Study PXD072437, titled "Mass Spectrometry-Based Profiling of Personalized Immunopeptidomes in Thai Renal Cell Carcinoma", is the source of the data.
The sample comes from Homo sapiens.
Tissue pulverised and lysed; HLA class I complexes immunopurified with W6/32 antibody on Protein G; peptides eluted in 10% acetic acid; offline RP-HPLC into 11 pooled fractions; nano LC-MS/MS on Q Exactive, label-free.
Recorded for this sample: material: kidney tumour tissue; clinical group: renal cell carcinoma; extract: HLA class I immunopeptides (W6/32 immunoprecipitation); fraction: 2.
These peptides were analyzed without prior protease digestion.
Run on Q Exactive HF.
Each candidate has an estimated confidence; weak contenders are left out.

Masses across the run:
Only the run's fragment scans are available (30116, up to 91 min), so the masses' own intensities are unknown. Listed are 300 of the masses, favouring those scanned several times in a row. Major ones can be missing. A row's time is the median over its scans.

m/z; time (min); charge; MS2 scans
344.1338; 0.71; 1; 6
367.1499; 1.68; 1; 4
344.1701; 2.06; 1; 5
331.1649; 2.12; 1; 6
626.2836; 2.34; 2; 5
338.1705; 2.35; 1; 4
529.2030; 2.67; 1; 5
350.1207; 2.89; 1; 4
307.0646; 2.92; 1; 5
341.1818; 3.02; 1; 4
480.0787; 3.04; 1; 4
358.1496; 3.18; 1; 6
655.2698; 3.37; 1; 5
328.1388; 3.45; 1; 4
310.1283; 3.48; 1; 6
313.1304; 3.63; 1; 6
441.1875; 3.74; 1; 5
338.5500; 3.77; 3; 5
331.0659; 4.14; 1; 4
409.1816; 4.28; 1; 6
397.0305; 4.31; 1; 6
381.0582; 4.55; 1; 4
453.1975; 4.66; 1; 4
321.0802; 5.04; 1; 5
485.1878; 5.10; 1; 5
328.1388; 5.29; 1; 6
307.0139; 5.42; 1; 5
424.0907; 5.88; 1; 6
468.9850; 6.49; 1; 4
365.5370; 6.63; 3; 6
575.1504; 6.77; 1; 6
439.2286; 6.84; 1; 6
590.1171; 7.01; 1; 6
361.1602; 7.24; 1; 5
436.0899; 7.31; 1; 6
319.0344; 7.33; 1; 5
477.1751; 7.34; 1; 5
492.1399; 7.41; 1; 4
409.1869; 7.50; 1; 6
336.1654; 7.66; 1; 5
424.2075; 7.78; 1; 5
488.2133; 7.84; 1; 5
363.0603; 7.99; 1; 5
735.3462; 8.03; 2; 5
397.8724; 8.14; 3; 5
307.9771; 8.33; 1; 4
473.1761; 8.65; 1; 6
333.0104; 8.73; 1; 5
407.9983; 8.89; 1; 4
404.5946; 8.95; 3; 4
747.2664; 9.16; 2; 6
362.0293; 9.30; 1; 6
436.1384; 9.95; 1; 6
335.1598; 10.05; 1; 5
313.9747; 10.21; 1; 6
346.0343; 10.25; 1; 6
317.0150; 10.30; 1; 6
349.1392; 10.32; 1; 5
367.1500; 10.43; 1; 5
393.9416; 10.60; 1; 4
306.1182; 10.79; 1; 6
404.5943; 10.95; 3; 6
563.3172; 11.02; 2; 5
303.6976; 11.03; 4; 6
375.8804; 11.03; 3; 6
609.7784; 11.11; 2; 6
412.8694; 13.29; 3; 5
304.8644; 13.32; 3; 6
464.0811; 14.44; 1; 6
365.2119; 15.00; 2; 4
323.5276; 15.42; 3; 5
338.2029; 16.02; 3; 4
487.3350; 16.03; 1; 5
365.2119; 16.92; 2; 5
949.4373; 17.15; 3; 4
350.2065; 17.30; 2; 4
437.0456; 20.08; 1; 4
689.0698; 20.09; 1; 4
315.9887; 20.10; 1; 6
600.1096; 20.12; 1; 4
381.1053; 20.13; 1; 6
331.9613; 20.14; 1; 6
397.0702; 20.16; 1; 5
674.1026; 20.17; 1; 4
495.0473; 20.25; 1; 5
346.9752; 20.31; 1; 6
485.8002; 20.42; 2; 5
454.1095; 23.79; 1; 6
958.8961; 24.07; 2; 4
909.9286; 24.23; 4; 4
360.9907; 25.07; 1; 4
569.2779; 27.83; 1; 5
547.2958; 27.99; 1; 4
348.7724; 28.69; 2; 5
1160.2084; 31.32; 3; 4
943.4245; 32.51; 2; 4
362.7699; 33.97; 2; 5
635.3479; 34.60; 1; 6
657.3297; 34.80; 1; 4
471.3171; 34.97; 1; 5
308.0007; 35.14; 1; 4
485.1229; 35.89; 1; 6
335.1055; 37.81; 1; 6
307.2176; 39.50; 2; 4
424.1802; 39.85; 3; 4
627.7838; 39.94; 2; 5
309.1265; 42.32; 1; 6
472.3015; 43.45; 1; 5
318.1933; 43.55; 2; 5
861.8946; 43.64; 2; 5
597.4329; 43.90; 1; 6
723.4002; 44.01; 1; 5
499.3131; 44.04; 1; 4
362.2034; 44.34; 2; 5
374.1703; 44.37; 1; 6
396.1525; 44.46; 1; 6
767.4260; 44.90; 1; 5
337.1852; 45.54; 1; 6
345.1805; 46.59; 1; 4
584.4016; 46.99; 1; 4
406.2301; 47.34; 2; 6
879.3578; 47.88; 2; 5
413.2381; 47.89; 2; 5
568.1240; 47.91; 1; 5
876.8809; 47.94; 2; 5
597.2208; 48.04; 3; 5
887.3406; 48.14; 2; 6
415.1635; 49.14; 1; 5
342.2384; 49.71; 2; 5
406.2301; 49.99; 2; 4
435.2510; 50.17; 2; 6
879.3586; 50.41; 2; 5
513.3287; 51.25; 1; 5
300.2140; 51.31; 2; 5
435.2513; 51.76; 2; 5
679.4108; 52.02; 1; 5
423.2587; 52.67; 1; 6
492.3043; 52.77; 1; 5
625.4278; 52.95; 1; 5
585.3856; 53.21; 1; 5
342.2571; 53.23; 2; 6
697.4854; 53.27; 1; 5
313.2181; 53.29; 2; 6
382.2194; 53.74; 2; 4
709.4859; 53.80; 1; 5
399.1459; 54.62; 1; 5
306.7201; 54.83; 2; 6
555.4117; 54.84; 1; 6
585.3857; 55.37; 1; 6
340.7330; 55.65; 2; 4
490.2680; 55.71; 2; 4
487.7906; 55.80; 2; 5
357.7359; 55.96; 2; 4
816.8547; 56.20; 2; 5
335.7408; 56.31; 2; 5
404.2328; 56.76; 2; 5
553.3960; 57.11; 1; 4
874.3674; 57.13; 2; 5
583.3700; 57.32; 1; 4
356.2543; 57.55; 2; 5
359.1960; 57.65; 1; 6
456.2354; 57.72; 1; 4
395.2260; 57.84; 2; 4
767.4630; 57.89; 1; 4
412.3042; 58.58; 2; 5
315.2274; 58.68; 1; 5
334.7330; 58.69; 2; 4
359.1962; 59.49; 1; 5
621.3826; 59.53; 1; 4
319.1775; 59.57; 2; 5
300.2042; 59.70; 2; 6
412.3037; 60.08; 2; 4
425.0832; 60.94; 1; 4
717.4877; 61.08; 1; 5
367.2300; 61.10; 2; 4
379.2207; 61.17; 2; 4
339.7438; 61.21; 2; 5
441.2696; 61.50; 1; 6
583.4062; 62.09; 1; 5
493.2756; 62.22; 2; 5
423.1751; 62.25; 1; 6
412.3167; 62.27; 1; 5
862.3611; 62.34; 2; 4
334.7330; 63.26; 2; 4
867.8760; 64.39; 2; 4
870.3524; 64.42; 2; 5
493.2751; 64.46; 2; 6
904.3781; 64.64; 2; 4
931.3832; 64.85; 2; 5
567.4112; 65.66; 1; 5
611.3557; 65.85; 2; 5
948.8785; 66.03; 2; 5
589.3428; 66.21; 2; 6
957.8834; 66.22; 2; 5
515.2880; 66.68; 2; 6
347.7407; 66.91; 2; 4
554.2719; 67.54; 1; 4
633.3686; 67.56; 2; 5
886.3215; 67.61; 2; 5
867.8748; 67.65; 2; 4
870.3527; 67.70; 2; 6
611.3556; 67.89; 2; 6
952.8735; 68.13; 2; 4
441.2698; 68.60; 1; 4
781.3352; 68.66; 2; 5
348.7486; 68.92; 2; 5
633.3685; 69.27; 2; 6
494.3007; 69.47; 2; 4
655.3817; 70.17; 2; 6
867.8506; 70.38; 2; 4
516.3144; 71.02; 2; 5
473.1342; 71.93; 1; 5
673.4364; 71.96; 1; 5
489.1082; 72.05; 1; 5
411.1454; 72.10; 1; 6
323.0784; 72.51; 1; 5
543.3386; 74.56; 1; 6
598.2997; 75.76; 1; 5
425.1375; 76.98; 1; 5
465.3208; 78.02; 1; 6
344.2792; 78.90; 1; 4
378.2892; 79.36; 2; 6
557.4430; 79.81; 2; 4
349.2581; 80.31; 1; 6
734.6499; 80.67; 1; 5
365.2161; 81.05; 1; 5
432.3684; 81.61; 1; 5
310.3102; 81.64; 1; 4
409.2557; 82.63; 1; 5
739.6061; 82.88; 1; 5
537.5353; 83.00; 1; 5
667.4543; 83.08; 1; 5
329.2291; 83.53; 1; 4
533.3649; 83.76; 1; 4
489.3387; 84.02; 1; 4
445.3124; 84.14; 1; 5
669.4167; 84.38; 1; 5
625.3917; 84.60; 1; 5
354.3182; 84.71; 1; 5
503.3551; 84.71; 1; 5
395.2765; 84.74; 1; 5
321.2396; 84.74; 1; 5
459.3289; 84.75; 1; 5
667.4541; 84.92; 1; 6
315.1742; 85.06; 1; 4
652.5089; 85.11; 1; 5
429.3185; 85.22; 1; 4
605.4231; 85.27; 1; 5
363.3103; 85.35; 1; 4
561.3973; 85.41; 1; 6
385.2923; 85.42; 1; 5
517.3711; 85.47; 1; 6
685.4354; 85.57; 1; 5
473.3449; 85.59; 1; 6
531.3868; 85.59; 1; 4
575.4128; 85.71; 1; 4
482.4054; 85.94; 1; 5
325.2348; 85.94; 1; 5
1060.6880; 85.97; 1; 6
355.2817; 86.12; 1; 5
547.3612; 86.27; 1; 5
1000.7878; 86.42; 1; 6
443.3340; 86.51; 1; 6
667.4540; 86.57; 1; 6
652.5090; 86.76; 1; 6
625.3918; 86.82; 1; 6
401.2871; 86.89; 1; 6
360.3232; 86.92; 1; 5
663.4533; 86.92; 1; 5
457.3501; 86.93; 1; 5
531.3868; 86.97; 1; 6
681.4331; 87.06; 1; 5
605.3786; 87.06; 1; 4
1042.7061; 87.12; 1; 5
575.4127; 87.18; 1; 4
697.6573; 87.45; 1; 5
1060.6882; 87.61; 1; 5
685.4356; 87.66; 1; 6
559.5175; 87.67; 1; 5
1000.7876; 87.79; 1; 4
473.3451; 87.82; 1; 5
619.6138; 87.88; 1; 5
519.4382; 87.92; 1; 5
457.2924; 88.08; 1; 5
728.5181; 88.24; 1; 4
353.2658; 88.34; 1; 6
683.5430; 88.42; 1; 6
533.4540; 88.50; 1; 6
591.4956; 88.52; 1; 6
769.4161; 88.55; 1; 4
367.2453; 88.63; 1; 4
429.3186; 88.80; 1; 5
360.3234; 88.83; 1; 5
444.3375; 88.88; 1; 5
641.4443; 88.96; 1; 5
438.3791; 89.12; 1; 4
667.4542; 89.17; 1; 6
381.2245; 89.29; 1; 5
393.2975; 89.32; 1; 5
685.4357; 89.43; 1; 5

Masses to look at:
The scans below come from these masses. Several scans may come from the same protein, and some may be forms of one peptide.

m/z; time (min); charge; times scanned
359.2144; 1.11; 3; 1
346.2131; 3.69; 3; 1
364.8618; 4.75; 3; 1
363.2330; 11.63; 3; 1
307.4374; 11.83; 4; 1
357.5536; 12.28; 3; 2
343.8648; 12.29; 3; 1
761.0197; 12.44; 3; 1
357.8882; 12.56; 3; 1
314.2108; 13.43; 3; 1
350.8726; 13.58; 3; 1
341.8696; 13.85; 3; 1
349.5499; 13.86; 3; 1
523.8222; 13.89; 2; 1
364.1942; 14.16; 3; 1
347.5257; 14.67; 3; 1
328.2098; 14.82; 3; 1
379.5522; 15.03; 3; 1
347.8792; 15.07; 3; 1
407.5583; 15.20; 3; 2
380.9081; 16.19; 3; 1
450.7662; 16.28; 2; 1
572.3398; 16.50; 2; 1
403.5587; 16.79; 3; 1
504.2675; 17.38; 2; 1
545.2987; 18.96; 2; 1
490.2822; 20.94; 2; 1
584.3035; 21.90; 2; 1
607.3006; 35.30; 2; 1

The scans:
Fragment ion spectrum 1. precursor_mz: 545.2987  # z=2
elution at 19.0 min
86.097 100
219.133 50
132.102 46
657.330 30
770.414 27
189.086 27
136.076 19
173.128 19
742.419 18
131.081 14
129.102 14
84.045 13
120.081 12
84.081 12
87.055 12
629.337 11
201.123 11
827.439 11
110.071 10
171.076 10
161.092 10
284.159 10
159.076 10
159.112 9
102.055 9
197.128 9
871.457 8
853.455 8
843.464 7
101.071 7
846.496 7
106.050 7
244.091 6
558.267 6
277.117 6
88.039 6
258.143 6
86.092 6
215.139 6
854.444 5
Candidate: NESRAVITSL - 99%
Peak assignments:
86.097: immonium L/I
219.133: y_2
132.102: y_1
657.330: b_6
770.414: b_7
189.086: internal-TS
742.419: a_7
84.045: immonium E-18
87.055: a_1
629.337: a_6
201.123: y_2-18
171.076: internal-TS-18
161.092: internal-TS-28
102.055: immonium E
197.128: internal-IT-18
871.457: b_8
853.455: b_8-18
843.464: a_8
846.496: y_8
244.091: b_2
558.267: b_5
215.139: internal-IT
854.444: b_8-17

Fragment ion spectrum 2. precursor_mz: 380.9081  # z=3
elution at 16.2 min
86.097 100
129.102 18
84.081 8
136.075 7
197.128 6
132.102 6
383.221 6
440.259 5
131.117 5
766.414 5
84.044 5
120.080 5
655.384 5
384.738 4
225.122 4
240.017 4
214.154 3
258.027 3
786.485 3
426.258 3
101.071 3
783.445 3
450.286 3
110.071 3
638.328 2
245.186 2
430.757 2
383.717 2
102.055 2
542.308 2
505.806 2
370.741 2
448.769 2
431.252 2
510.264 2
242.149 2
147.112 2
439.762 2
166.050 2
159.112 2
Candidate: QRKELQLLI - 95%
Peak assignments:
86.097: immonium L/I
84.081: immonium K-17
132.102: y_1
383.221: b_6-18^2
440.259: b_7-17^2
766.414: b_6-17
84.044: immonium E-18
655.384: b_5
214.154: internal-LQ-28
101.071: a_1
783.445: b_6
245.186: y_2
383.717: b_6-17^2
102.055: immonium E
542.308: b_4
448.769: b_7^2
242.149: internal-LQ
439.762: b_7-18^2

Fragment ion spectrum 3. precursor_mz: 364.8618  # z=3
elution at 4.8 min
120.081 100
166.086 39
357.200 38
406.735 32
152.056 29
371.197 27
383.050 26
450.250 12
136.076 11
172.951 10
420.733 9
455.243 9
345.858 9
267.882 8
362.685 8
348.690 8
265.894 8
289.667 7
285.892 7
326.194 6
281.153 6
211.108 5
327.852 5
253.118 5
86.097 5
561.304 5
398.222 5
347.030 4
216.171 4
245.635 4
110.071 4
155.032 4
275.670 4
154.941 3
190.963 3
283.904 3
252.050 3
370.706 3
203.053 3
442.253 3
Candidate: GRRHAYVSF - 98%
Peak assignments:
120.081: immonium F
166.086: y_1
371.197: b_6^2
136.076: immonium Y
420.733: b_7^2
455.243: b_8-18^2
362.685: b_6-17^2
289.667: b_5^2
281.153: b_5-17^2
253.118: y_2
561.304: b_5-17
245.635: b_4-17^2
110.071: immonium H

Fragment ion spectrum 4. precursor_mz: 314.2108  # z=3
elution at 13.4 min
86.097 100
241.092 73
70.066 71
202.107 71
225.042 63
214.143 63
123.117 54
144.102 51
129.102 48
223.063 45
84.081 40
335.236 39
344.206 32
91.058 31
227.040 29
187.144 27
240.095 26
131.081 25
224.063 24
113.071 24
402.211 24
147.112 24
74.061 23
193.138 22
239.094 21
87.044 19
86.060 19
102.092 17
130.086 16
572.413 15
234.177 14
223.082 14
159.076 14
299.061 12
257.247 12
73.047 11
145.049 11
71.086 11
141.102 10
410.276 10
Candidate: GTLPAKLLK - 99%
Peak assignments:
86.097: immonium L/I
70.066: immonium P
129.102: y_1-18
84.081: immonium K-17
335.236: y_6^2
187.144: y_3^2
131.081: a_2
147.112: y_1
74.061: y_1^2
130.086: y_1-17
572.413: y_5
159.076: b_2
410.276: internal-LPAK

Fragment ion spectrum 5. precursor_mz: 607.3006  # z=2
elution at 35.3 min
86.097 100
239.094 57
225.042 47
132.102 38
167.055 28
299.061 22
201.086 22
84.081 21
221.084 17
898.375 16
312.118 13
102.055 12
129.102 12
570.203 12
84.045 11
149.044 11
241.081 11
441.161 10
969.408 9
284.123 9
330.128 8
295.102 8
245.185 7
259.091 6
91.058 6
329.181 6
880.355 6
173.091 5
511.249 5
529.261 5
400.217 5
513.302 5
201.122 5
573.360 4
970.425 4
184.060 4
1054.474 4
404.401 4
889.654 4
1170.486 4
Candidate: (pyro)-QEAEEAKEALL - 99%
Peak assignments:
86.097: immonium L/I
132.102: y_1
201.086: internal-EA
84.081: immonium K-17
898.375: b_8
312.118: b_3
102.055: immonium E
570.203: b_5
84.045: a_1
241.081: b_2
441.161: b_4
969.408: b_9
284.123: a_3
330.128: internal-EAE
245.185: y_2
259.091: internal-EE
329.181: internal-EAK
880.355: b_8-18
173.091: internal-EA-28
400.217: internal-AKEA
573.360: y_5

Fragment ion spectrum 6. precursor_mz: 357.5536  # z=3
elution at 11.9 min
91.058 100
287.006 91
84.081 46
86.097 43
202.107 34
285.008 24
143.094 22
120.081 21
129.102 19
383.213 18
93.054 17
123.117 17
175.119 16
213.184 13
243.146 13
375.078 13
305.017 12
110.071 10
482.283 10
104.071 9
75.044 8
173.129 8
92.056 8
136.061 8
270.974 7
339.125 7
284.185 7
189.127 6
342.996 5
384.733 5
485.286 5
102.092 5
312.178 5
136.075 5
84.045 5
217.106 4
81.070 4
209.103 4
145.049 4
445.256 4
Candidate: KSIFLVAHR - 98%
Peak assignments:
84.081: immonium K-17
86.097: immonium L/I
120.081: immonium F
383.213: y_3
175.119: y_1
110.071: immonium H
482.283: y_4
312.178: y_2

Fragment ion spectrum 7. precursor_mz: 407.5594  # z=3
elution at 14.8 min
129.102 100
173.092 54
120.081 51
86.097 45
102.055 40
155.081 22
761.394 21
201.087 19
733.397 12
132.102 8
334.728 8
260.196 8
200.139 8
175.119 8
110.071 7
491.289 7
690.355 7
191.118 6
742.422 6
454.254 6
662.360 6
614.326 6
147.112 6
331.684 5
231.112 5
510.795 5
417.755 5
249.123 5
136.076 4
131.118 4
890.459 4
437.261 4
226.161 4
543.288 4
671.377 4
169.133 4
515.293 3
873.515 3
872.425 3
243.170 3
Candidate: AEFAERSVAKL - 90%
Peak assignments:
173.092: a_2
120.081: immonium F
86.097: immonium L/I
102.055: immonium E
201.087: b_2
132.102: y_1
260.196: y_2
510.795: y_9^2
437.261: y_8^2
873.515: y_8
872.425: b_8-18
243.170: y_2-17

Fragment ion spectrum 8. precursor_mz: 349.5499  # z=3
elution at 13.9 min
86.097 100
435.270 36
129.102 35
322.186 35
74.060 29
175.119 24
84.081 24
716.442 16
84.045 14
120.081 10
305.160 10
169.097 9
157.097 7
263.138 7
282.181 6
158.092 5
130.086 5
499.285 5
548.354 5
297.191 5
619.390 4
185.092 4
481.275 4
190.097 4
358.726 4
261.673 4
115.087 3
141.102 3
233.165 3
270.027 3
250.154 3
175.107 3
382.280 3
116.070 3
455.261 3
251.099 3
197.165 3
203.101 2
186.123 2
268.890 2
Candidate: TTKPAIIFR - 99%
Peak assignments:
86.097: immonium L/I
435.270: y_3
322.186: y_2
74.060: a_1
175.119: y_1
84.081: immonium K-17
716.442: y_6
120.081: immonium F
305.160: y_2-17
169.097: internal-PA
157.097: b_3-18^2
282.181: internal-PAI
158.092: y_1-17
499.285: b_5
548.354: y_4
297.191: internal-KPA
619.390: y_5
185.092: b_2-18
481.275: b_5-18
358.726: y_6^2
141.102: internal-PA-28
175.107: a_2
203.101: b_2

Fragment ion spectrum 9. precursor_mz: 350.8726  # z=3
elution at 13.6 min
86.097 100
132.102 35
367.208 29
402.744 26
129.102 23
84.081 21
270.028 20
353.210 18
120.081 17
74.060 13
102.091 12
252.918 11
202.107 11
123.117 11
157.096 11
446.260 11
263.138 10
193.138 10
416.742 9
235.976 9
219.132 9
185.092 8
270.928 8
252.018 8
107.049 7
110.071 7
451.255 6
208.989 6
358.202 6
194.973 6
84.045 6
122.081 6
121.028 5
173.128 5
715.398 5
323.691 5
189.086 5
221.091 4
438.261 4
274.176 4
Candidate: RRYVASVSL - 98%
Peak assignments:
86.097: immonium L/I
132.102: y_1
367.208: b_6^2
416.742: b_7^2
219.132: y_2
451.255: b_8-18^2
358.202: b_6-18^2
715.398: b_6-18
323.691: b_5^2

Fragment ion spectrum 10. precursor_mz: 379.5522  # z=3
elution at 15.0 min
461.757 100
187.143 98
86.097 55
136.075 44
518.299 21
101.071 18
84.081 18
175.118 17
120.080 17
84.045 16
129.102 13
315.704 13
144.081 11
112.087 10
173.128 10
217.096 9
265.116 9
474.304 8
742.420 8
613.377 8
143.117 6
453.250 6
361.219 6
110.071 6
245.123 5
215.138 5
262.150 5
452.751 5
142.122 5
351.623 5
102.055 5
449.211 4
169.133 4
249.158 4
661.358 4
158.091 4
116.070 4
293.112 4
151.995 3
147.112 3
Candidate: TLYERIVSR - 99%
Peak assignments:
461.757: y_7^2
187.143: a_2
86.097: immonium L/I
136.075: immonium Y
518.299: y_8^2
175.118: y_1
84.045: immonium E-18
315.704: y_5^2
112.087: immonium R-17
265.116: internal-YE-28
474.304: y_4
742.420: y_6-17
613.377: y_5-17
361.219: y_3
245.123: y_2-17
215.138: b_2
262.150: y_2
452.751: y_7-18^2
102.055: immonium E
449.211: internal-YER
158.091: y_1-17
293.112: internal-YE

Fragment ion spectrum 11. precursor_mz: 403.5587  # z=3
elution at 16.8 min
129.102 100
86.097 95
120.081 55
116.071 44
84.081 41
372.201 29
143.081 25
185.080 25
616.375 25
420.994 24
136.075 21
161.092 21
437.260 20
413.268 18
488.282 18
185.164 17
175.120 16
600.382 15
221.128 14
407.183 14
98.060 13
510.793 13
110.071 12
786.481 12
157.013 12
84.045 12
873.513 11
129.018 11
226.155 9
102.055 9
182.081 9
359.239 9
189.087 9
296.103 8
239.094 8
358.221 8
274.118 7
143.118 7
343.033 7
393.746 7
Candidate: STFSGIKELAR - 99%
Peak assignments:
86.097: immonium L/I
120.081: immonium F
84.081: immonium K-17
616.375: y_5
161.092: a_2
437.260: y_8^2
488.282: y_4
175.120: y_1
510.793: y_9^2
786.481: y_7
84.045: immonium E-18
873.513: y_8
102.055: immonium E
359.239: y_3
189.087: b_2
393.746: y_7^2

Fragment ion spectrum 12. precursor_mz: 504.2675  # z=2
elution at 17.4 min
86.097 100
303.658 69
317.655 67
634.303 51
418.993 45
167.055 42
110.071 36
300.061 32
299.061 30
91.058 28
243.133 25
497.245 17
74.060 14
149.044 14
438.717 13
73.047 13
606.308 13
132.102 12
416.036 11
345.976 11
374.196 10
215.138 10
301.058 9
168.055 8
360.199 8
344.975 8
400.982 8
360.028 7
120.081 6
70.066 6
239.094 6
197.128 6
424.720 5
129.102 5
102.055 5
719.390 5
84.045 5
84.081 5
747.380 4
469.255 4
Candidate: (pyro)-QRTGAHLEL - 95%
Peak assignments:
86.097: immonium L/I
317.655: b_6^2
634.303: b_6
110.071: immonium H
243.133: y_2-18
497.245: b_5
74.060: immonium T
438.717: b_8^2
606.308: a_6
132.102: y_1
374.196: b_7^2
102.055: immonium E
719.390: a_7
84.045: a_1
747.380: b_7

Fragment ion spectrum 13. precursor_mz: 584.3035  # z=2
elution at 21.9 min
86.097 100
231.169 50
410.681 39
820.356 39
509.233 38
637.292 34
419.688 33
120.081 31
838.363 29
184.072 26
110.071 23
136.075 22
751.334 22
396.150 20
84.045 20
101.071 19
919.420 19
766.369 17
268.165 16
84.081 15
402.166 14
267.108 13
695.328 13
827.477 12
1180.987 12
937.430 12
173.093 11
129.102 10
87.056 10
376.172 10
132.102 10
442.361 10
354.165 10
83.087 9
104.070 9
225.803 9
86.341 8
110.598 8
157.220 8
Candidate: HEEIQNSVVL - 99%
Peak assignments:
86.097: immonium L/I
231.169: y_2
410.681: b_7-18^2
820.356: b_7-18
509.233: b_4
637.292: b_5
419.688: b_7^2
838.363: b_7
110.071: immonium H
751.334: b_6
396.150: b_3
84.045: immonium E-18
101.071: immonium Q
919.420: b_8-18
267.108: b_2
937.430: b_8
87.056: immonium N
376.172: b_6^2
132.102: y_1

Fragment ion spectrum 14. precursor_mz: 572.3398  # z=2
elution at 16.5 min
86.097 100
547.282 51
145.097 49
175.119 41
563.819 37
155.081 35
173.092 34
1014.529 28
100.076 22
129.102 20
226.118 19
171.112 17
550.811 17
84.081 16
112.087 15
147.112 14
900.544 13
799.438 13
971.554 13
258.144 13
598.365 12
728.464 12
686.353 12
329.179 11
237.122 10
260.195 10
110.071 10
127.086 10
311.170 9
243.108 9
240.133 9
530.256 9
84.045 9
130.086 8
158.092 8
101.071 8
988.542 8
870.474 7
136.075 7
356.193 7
Candidate: no reliable match

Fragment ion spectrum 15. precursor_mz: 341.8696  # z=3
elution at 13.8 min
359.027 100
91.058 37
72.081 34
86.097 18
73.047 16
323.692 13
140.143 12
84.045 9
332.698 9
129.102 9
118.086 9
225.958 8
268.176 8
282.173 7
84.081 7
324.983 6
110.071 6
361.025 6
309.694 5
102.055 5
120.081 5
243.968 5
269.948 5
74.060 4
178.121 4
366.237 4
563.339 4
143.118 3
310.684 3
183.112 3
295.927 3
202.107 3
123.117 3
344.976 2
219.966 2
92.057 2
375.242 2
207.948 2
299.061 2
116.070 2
Candidate: GRVLHTLEV - 85%; alternatively another sequence or form - 15%
Peak assignments:
72.081: immonium V
86.097: immonium L/I
323.692: b_6-18^2
84.045: immonium E-18
332.698: b_6^2
118.086: y_1
282.173: b_5^2
110.071: immonium H
102.055: immonium E
74.060: immonium T
563.339: b_5

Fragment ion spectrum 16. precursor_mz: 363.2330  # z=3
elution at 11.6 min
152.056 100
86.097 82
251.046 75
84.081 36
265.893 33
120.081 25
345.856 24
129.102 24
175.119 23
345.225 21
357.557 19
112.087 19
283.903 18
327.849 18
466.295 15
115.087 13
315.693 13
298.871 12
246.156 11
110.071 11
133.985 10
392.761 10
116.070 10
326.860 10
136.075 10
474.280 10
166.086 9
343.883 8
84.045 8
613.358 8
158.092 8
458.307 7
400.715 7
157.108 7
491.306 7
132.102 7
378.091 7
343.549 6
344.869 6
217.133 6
Candidate: RFLGRIVAR - 99%
Peak assignments:
86.097: immonium L/I
120.081: immonium F
175.119: y_1
345.225: y_3
357.557: prec-17^3
112.087: immonium R-17
466.295: y_8^2
315.693: b_5^2
246.156: y_2
392.761: y_7^2
474.280: b_4
613.358: b_5-17
158.092: y_1-17
458.307: y_4
157.108: y_1-18

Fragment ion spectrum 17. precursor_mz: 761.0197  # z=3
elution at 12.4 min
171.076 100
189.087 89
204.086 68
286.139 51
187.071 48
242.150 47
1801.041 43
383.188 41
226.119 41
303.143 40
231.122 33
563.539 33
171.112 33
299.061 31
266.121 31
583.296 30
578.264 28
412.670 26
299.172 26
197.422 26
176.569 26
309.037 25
Candidate: no peptide assigned

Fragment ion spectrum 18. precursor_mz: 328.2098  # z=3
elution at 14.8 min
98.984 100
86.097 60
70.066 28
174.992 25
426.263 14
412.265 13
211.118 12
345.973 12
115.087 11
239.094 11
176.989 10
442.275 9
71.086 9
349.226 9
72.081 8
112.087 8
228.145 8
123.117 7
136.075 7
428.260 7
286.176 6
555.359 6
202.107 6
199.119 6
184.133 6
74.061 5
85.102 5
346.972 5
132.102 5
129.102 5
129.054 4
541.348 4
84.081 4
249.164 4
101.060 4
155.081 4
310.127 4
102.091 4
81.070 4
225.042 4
Candidate: ARLSIRPGL - 99%
Peak assignments:
86.097: immonium L/I
70.066: immonium P
426.263: b_8^2
211.118: b_2-17
442.275: y_4
349.226: b_6^2
112.087: immonium R-17
228.145: b_2
428.260: b_4
286.176: y_3
555.359: y_5
132.102: y_1
541.348: b_5

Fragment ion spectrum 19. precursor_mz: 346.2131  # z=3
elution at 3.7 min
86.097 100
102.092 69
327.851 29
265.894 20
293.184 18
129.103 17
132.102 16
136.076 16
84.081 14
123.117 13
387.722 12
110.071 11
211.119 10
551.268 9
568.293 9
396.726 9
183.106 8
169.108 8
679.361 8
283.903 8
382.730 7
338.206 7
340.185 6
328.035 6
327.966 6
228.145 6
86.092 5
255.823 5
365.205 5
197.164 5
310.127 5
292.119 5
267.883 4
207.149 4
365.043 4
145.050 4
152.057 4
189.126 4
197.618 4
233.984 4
Candidate: ARHGEKLLL - 99%
Peak assignments:
86.097: immonium L/I
132.102: y_1
84.081: immonium K-17
387.722: b_7-18^2
110.071: immonium H
211.119: b_2-17
551.268: b_5
396.726: b_7^2
183.106: b_3^2
679.361: b_6
340.185: b_6^2
228.145: b_2
365.205: b_3

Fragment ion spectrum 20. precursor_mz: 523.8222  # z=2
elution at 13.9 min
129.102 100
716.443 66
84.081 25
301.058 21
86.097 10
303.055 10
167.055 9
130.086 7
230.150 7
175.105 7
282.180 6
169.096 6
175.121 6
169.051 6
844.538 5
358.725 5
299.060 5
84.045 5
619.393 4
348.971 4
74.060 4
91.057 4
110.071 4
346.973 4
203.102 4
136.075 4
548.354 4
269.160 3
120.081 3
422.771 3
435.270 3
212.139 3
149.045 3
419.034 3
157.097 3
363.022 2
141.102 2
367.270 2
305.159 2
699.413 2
Same neutral mass as scan 8, at another charge and at about the same time. Recurring here: that scan's b_2, y_1, y_3, y_4, y_5, y_6 and y_6^2.
Candidate: TTKPAIIFR - 99%
Peak assignments:
716.443: y_6
84.081: immonium K-17
86.097: immonium L/I
175.105: a_2
282.180: internal-PAI
175.121: y_1
844.538: y_7
358.725: y_6^2
619.393: y_5
74.060: a_1
203.102: b_2
548.354: y_4
120.081: immonium F
422.771: y_7^2
435.270: y_3
305.159: y_2-17
699.413: y_6-17

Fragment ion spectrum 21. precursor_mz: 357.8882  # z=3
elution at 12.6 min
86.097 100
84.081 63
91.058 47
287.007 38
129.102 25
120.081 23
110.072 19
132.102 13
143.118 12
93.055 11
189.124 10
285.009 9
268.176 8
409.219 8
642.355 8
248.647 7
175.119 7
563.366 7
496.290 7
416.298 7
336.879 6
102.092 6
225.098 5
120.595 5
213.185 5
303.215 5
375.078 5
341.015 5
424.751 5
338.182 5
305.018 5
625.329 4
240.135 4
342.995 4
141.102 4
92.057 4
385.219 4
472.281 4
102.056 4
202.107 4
Candidate: KRLDEKLGI - 99%
Peak assignments:
86.097: immonium L/I
84.081: immonium K-17
132.102: y_1
189.124: y_2
268.176: b_2-17
642.355: b_5
248.647: b_4-17^2
496.290: b_4-17
625.329: b_5-17
385.219: internal-RLD
472.281: y_8^2
102.056: immonium E

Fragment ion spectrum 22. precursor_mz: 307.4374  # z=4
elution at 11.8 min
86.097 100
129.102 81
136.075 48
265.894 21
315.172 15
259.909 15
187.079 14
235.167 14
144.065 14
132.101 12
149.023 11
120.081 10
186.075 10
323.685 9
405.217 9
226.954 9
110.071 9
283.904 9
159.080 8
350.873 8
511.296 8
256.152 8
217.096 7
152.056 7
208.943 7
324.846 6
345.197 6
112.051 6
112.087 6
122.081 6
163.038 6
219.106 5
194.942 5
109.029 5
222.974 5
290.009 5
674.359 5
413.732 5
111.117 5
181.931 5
Candidate: KRKDYYKIL - 60%; alternatively another sequence or form - 40%
Peak assignments:
86.097: immonium L/I
136.075: immonium Y
132.101: y_1
511.296: b_4-17
256.152: b_4-17^2
112.087: immonium R-17
674.359: b_5-17

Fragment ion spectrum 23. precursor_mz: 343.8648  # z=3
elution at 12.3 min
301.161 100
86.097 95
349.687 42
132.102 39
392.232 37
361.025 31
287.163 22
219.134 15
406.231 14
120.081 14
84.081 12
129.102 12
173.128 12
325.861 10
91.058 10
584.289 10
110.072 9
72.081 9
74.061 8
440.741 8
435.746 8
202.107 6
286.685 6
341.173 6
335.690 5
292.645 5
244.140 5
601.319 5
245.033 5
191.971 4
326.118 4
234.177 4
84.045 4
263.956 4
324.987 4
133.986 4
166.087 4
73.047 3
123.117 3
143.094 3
Candidate: RRSSNPLSL - 99%
Peak assignments:
301.161: b_5^2
86.097: immonium L/I
349.687: b_6^2
132.102: y_1
219.134: y_2
406.231: b_7^2
584.289: b_5-17
440.741: b_8-18^2
341.173: b_6-17^2
292.645: b_5-17^2
244.140: b_4^2
601.319: b_5

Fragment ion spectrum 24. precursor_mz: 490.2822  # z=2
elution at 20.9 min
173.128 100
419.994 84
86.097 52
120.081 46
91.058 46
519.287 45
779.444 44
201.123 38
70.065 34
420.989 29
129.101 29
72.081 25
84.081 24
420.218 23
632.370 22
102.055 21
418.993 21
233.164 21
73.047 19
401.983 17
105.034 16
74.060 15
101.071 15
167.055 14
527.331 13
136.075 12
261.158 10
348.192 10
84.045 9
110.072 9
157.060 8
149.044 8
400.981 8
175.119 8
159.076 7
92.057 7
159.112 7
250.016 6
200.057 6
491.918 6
Candidate: TVFIVSTGR - 99%
Peak assignments:
173.128: a_2
86.097: immonium L/I
120.081: immonium F
519.287: y_5
779.444: y_7
201.123: b_2
72.081: immonium V
420.218: y_4
632.370: y_6
233.164: internal-FI-28
74.060: a_1
261.158: internal-FI
348.192: b_3
175.119: y_1
159.076: internal-TG

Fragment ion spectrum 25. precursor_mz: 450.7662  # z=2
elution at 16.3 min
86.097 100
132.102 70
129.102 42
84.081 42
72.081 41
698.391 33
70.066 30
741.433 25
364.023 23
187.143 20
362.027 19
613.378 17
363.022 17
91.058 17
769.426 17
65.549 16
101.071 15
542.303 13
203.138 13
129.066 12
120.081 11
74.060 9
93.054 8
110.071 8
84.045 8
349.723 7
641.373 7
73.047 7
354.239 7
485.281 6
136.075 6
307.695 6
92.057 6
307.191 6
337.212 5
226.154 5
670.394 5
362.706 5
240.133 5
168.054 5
Candidate: SRLQGVGAL - 99%
Peak assignments:
86.097: immonium L/I
132.102: y_1
72.081: immonium V
698.391: b_7
741.433: a_8
613.378: a_6
769.426: b_8
101.071: immonium Q
542.303: b_5
203.138: y_2
129.066: internal-GA
84.045: immonium Q-17
641.373: b_6
485.281: b_4
670.394: a_7

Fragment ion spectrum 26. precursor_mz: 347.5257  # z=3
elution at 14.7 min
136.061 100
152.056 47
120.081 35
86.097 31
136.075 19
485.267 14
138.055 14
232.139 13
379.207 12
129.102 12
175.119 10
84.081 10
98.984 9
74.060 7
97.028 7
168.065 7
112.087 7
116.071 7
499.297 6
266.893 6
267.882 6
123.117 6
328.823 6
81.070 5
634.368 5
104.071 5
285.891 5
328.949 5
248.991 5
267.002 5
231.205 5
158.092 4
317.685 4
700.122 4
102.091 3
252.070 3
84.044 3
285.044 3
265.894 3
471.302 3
Candidate: ATRLGYFGR - 99%
Peak assignments:
120.081: immonium F
86.097: immonium L/I
136.075: immonium Y
485.267: y_8^2
232.139: y_2
379.207: y_3
175.119: y_1
74.060: immonium T
112.087: immonium R-17
499.297: b_5
158.092: y_1-17
471.302: a_5

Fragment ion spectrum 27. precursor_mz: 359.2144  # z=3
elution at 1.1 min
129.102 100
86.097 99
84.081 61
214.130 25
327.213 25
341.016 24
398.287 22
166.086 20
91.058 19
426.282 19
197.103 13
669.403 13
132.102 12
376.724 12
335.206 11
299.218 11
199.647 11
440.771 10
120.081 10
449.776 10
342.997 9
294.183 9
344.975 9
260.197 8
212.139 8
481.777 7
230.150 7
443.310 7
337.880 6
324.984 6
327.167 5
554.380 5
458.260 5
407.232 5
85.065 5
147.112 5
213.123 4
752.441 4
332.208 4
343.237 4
Candidate: GRLVKDM(ox)KI - 99%
Peak assignments:
86.097: immonium L/I
84.081: immonium K-17
214.130: b_2
327.213: b_3
398.287: a_4
426.282: b_4
197.103: b_2-17
669.403: b_6
132.102: y_1
335.206: b_6^2
299.218: a_3
260.197: y_2
337.880: prec-64^3
554.380: b_5
458.260: y_4-64
407.232: y_3
752.441: b_7-64
343.237: y_3-64

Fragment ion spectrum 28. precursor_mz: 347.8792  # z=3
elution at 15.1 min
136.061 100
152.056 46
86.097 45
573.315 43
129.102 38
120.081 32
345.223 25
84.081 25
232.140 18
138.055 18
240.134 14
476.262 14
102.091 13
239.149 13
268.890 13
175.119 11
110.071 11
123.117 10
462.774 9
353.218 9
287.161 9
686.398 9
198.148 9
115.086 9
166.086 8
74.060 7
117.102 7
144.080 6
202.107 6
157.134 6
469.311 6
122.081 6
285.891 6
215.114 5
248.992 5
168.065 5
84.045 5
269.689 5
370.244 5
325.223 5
Candidate: VQKLPMIGR - 99%
Peak assignments:
86.097: immonium L/I
573.315: y_5
345.223: y_3
84.081: immonium K-17
232.140: y_2
476.262: y_4
175.119: y_1
287.161: y_5^2
686.398: y_6
469.311: b_4
215.114: y_2-17
84.045: immonium Q-17
370.244: internal-QKL

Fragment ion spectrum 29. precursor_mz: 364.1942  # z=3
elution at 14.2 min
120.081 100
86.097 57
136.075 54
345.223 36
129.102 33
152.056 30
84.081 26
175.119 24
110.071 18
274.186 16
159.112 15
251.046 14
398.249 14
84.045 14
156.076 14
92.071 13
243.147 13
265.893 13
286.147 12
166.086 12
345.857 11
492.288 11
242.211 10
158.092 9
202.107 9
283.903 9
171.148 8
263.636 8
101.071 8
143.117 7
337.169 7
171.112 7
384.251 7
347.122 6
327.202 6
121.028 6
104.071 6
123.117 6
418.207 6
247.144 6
Candidate: GSKYYFAVR - 99%
Peak assignments:
120.081: immonium F
136.075: immonium Y
345.223: y_3
84.081: immonium K-17
175.119: y_1
274.186: y_2
492.288: y_4
158.092: y_1-17
418.207: b_4-18

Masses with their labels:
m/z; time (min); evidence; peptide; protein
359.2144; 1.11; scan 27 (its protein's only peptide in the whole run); GRLVKDM(ox)KI; RPS2 (rests on one peptide)
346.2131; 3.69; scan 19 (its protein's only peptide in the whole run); ARHGEKLLL; TRIM5 (rests on one peptide)
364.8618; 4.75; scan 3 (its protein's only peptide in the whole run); GRRHAYVSF; PJA1 (or a close relative) (rests on one peptide)
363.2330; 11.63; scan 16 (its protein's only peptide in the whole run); RFLGRIVAR; RRAD (rests on one peptide)
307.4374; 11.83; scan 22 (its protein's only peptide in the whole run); KRKDYYKIL (uncertain); DNAJC7, if the peptide is right (rests on one peptide)
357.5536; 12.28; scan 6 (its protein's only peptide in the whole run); KSIFLVAHR; SPCS2 (rests on one peptide)
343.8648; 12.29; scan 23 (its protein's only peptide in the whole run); RRSSNPLSL; ITGAX (rests on one peptide)
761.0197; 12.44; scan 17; unknown; -
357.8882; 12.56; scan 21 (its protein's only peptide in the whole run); KRLDEKLGI; PRRC2C (rests on one peptide)
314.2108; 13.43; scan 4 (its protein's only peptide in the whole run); GTLPAKLLK; PTGR3 (rests on one peptide)
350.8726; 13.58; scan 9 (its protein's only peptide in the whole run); RRYVASVSL; KLHL12 (rests on one peptide)
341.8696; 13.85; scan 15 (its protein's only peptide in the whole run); GRVLHTLEV; MED12 (rests on one peptide)
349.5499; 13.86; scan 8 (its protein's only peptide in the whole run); TTKPAIIFR; HCFC1 (rests on one peptide)
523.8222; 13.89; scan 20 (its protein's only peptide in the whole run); TTKPAIIFR; HCFC1 (rests on one peptide)
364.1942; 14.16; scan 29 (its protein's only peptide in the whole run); GSKYYFAVR; ATF7IP (rests on one peptide)
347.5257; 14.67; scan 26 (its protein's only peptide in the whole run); ATRLGYFGR; REPS1 (rests on one peptide)
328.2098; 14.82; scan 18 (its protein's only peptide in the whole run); ARLSIRPGL; STN1 (rests on one peptide)
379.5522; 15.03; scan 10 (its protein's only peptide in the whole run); TLYERIVSR; DNPH1 (rests on one peptide)
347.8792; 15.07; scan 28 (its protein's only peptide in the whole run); VQKLPMIGR; TAF6L (rests on one peptide)
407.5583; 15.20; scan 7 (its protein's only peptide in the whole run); AEFAERSVAKL; TPM2 (or a close relative) (rests on one peptide)
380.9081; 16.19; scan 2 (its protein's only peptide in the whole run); QRKELQLLI; CCDC62 (rests on one peptide)
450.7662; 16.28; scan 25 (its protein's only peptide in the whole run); SRLQGVGAL; NOMO2 (or a close relative) (rests on one peptide)
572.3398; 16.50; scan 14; unknown; -
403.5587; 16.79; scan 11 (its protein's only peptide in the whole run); STFSGIKELAR; STAG2 (rests on one peptide)
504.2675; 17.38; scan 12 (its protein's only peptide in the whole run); (pyro)-QRTGAHLEL; HDLBP (rests on one peptide)
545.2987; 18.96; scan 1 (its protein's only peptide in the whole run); NESRAVITSL; SEC24C (rests on one peptide)
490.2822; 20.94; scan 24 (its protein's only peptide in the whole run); TVFIVSTGR; VWA1 (rests on one peptide)
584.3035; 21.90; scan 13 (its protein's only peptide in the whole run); HEEIQNSVVL; ZFYVE16 (rests on one peptide)
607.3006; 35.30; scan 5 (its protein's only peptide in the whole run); (pyro)-QEAEEAKEALL; MSN (rests on one peptide)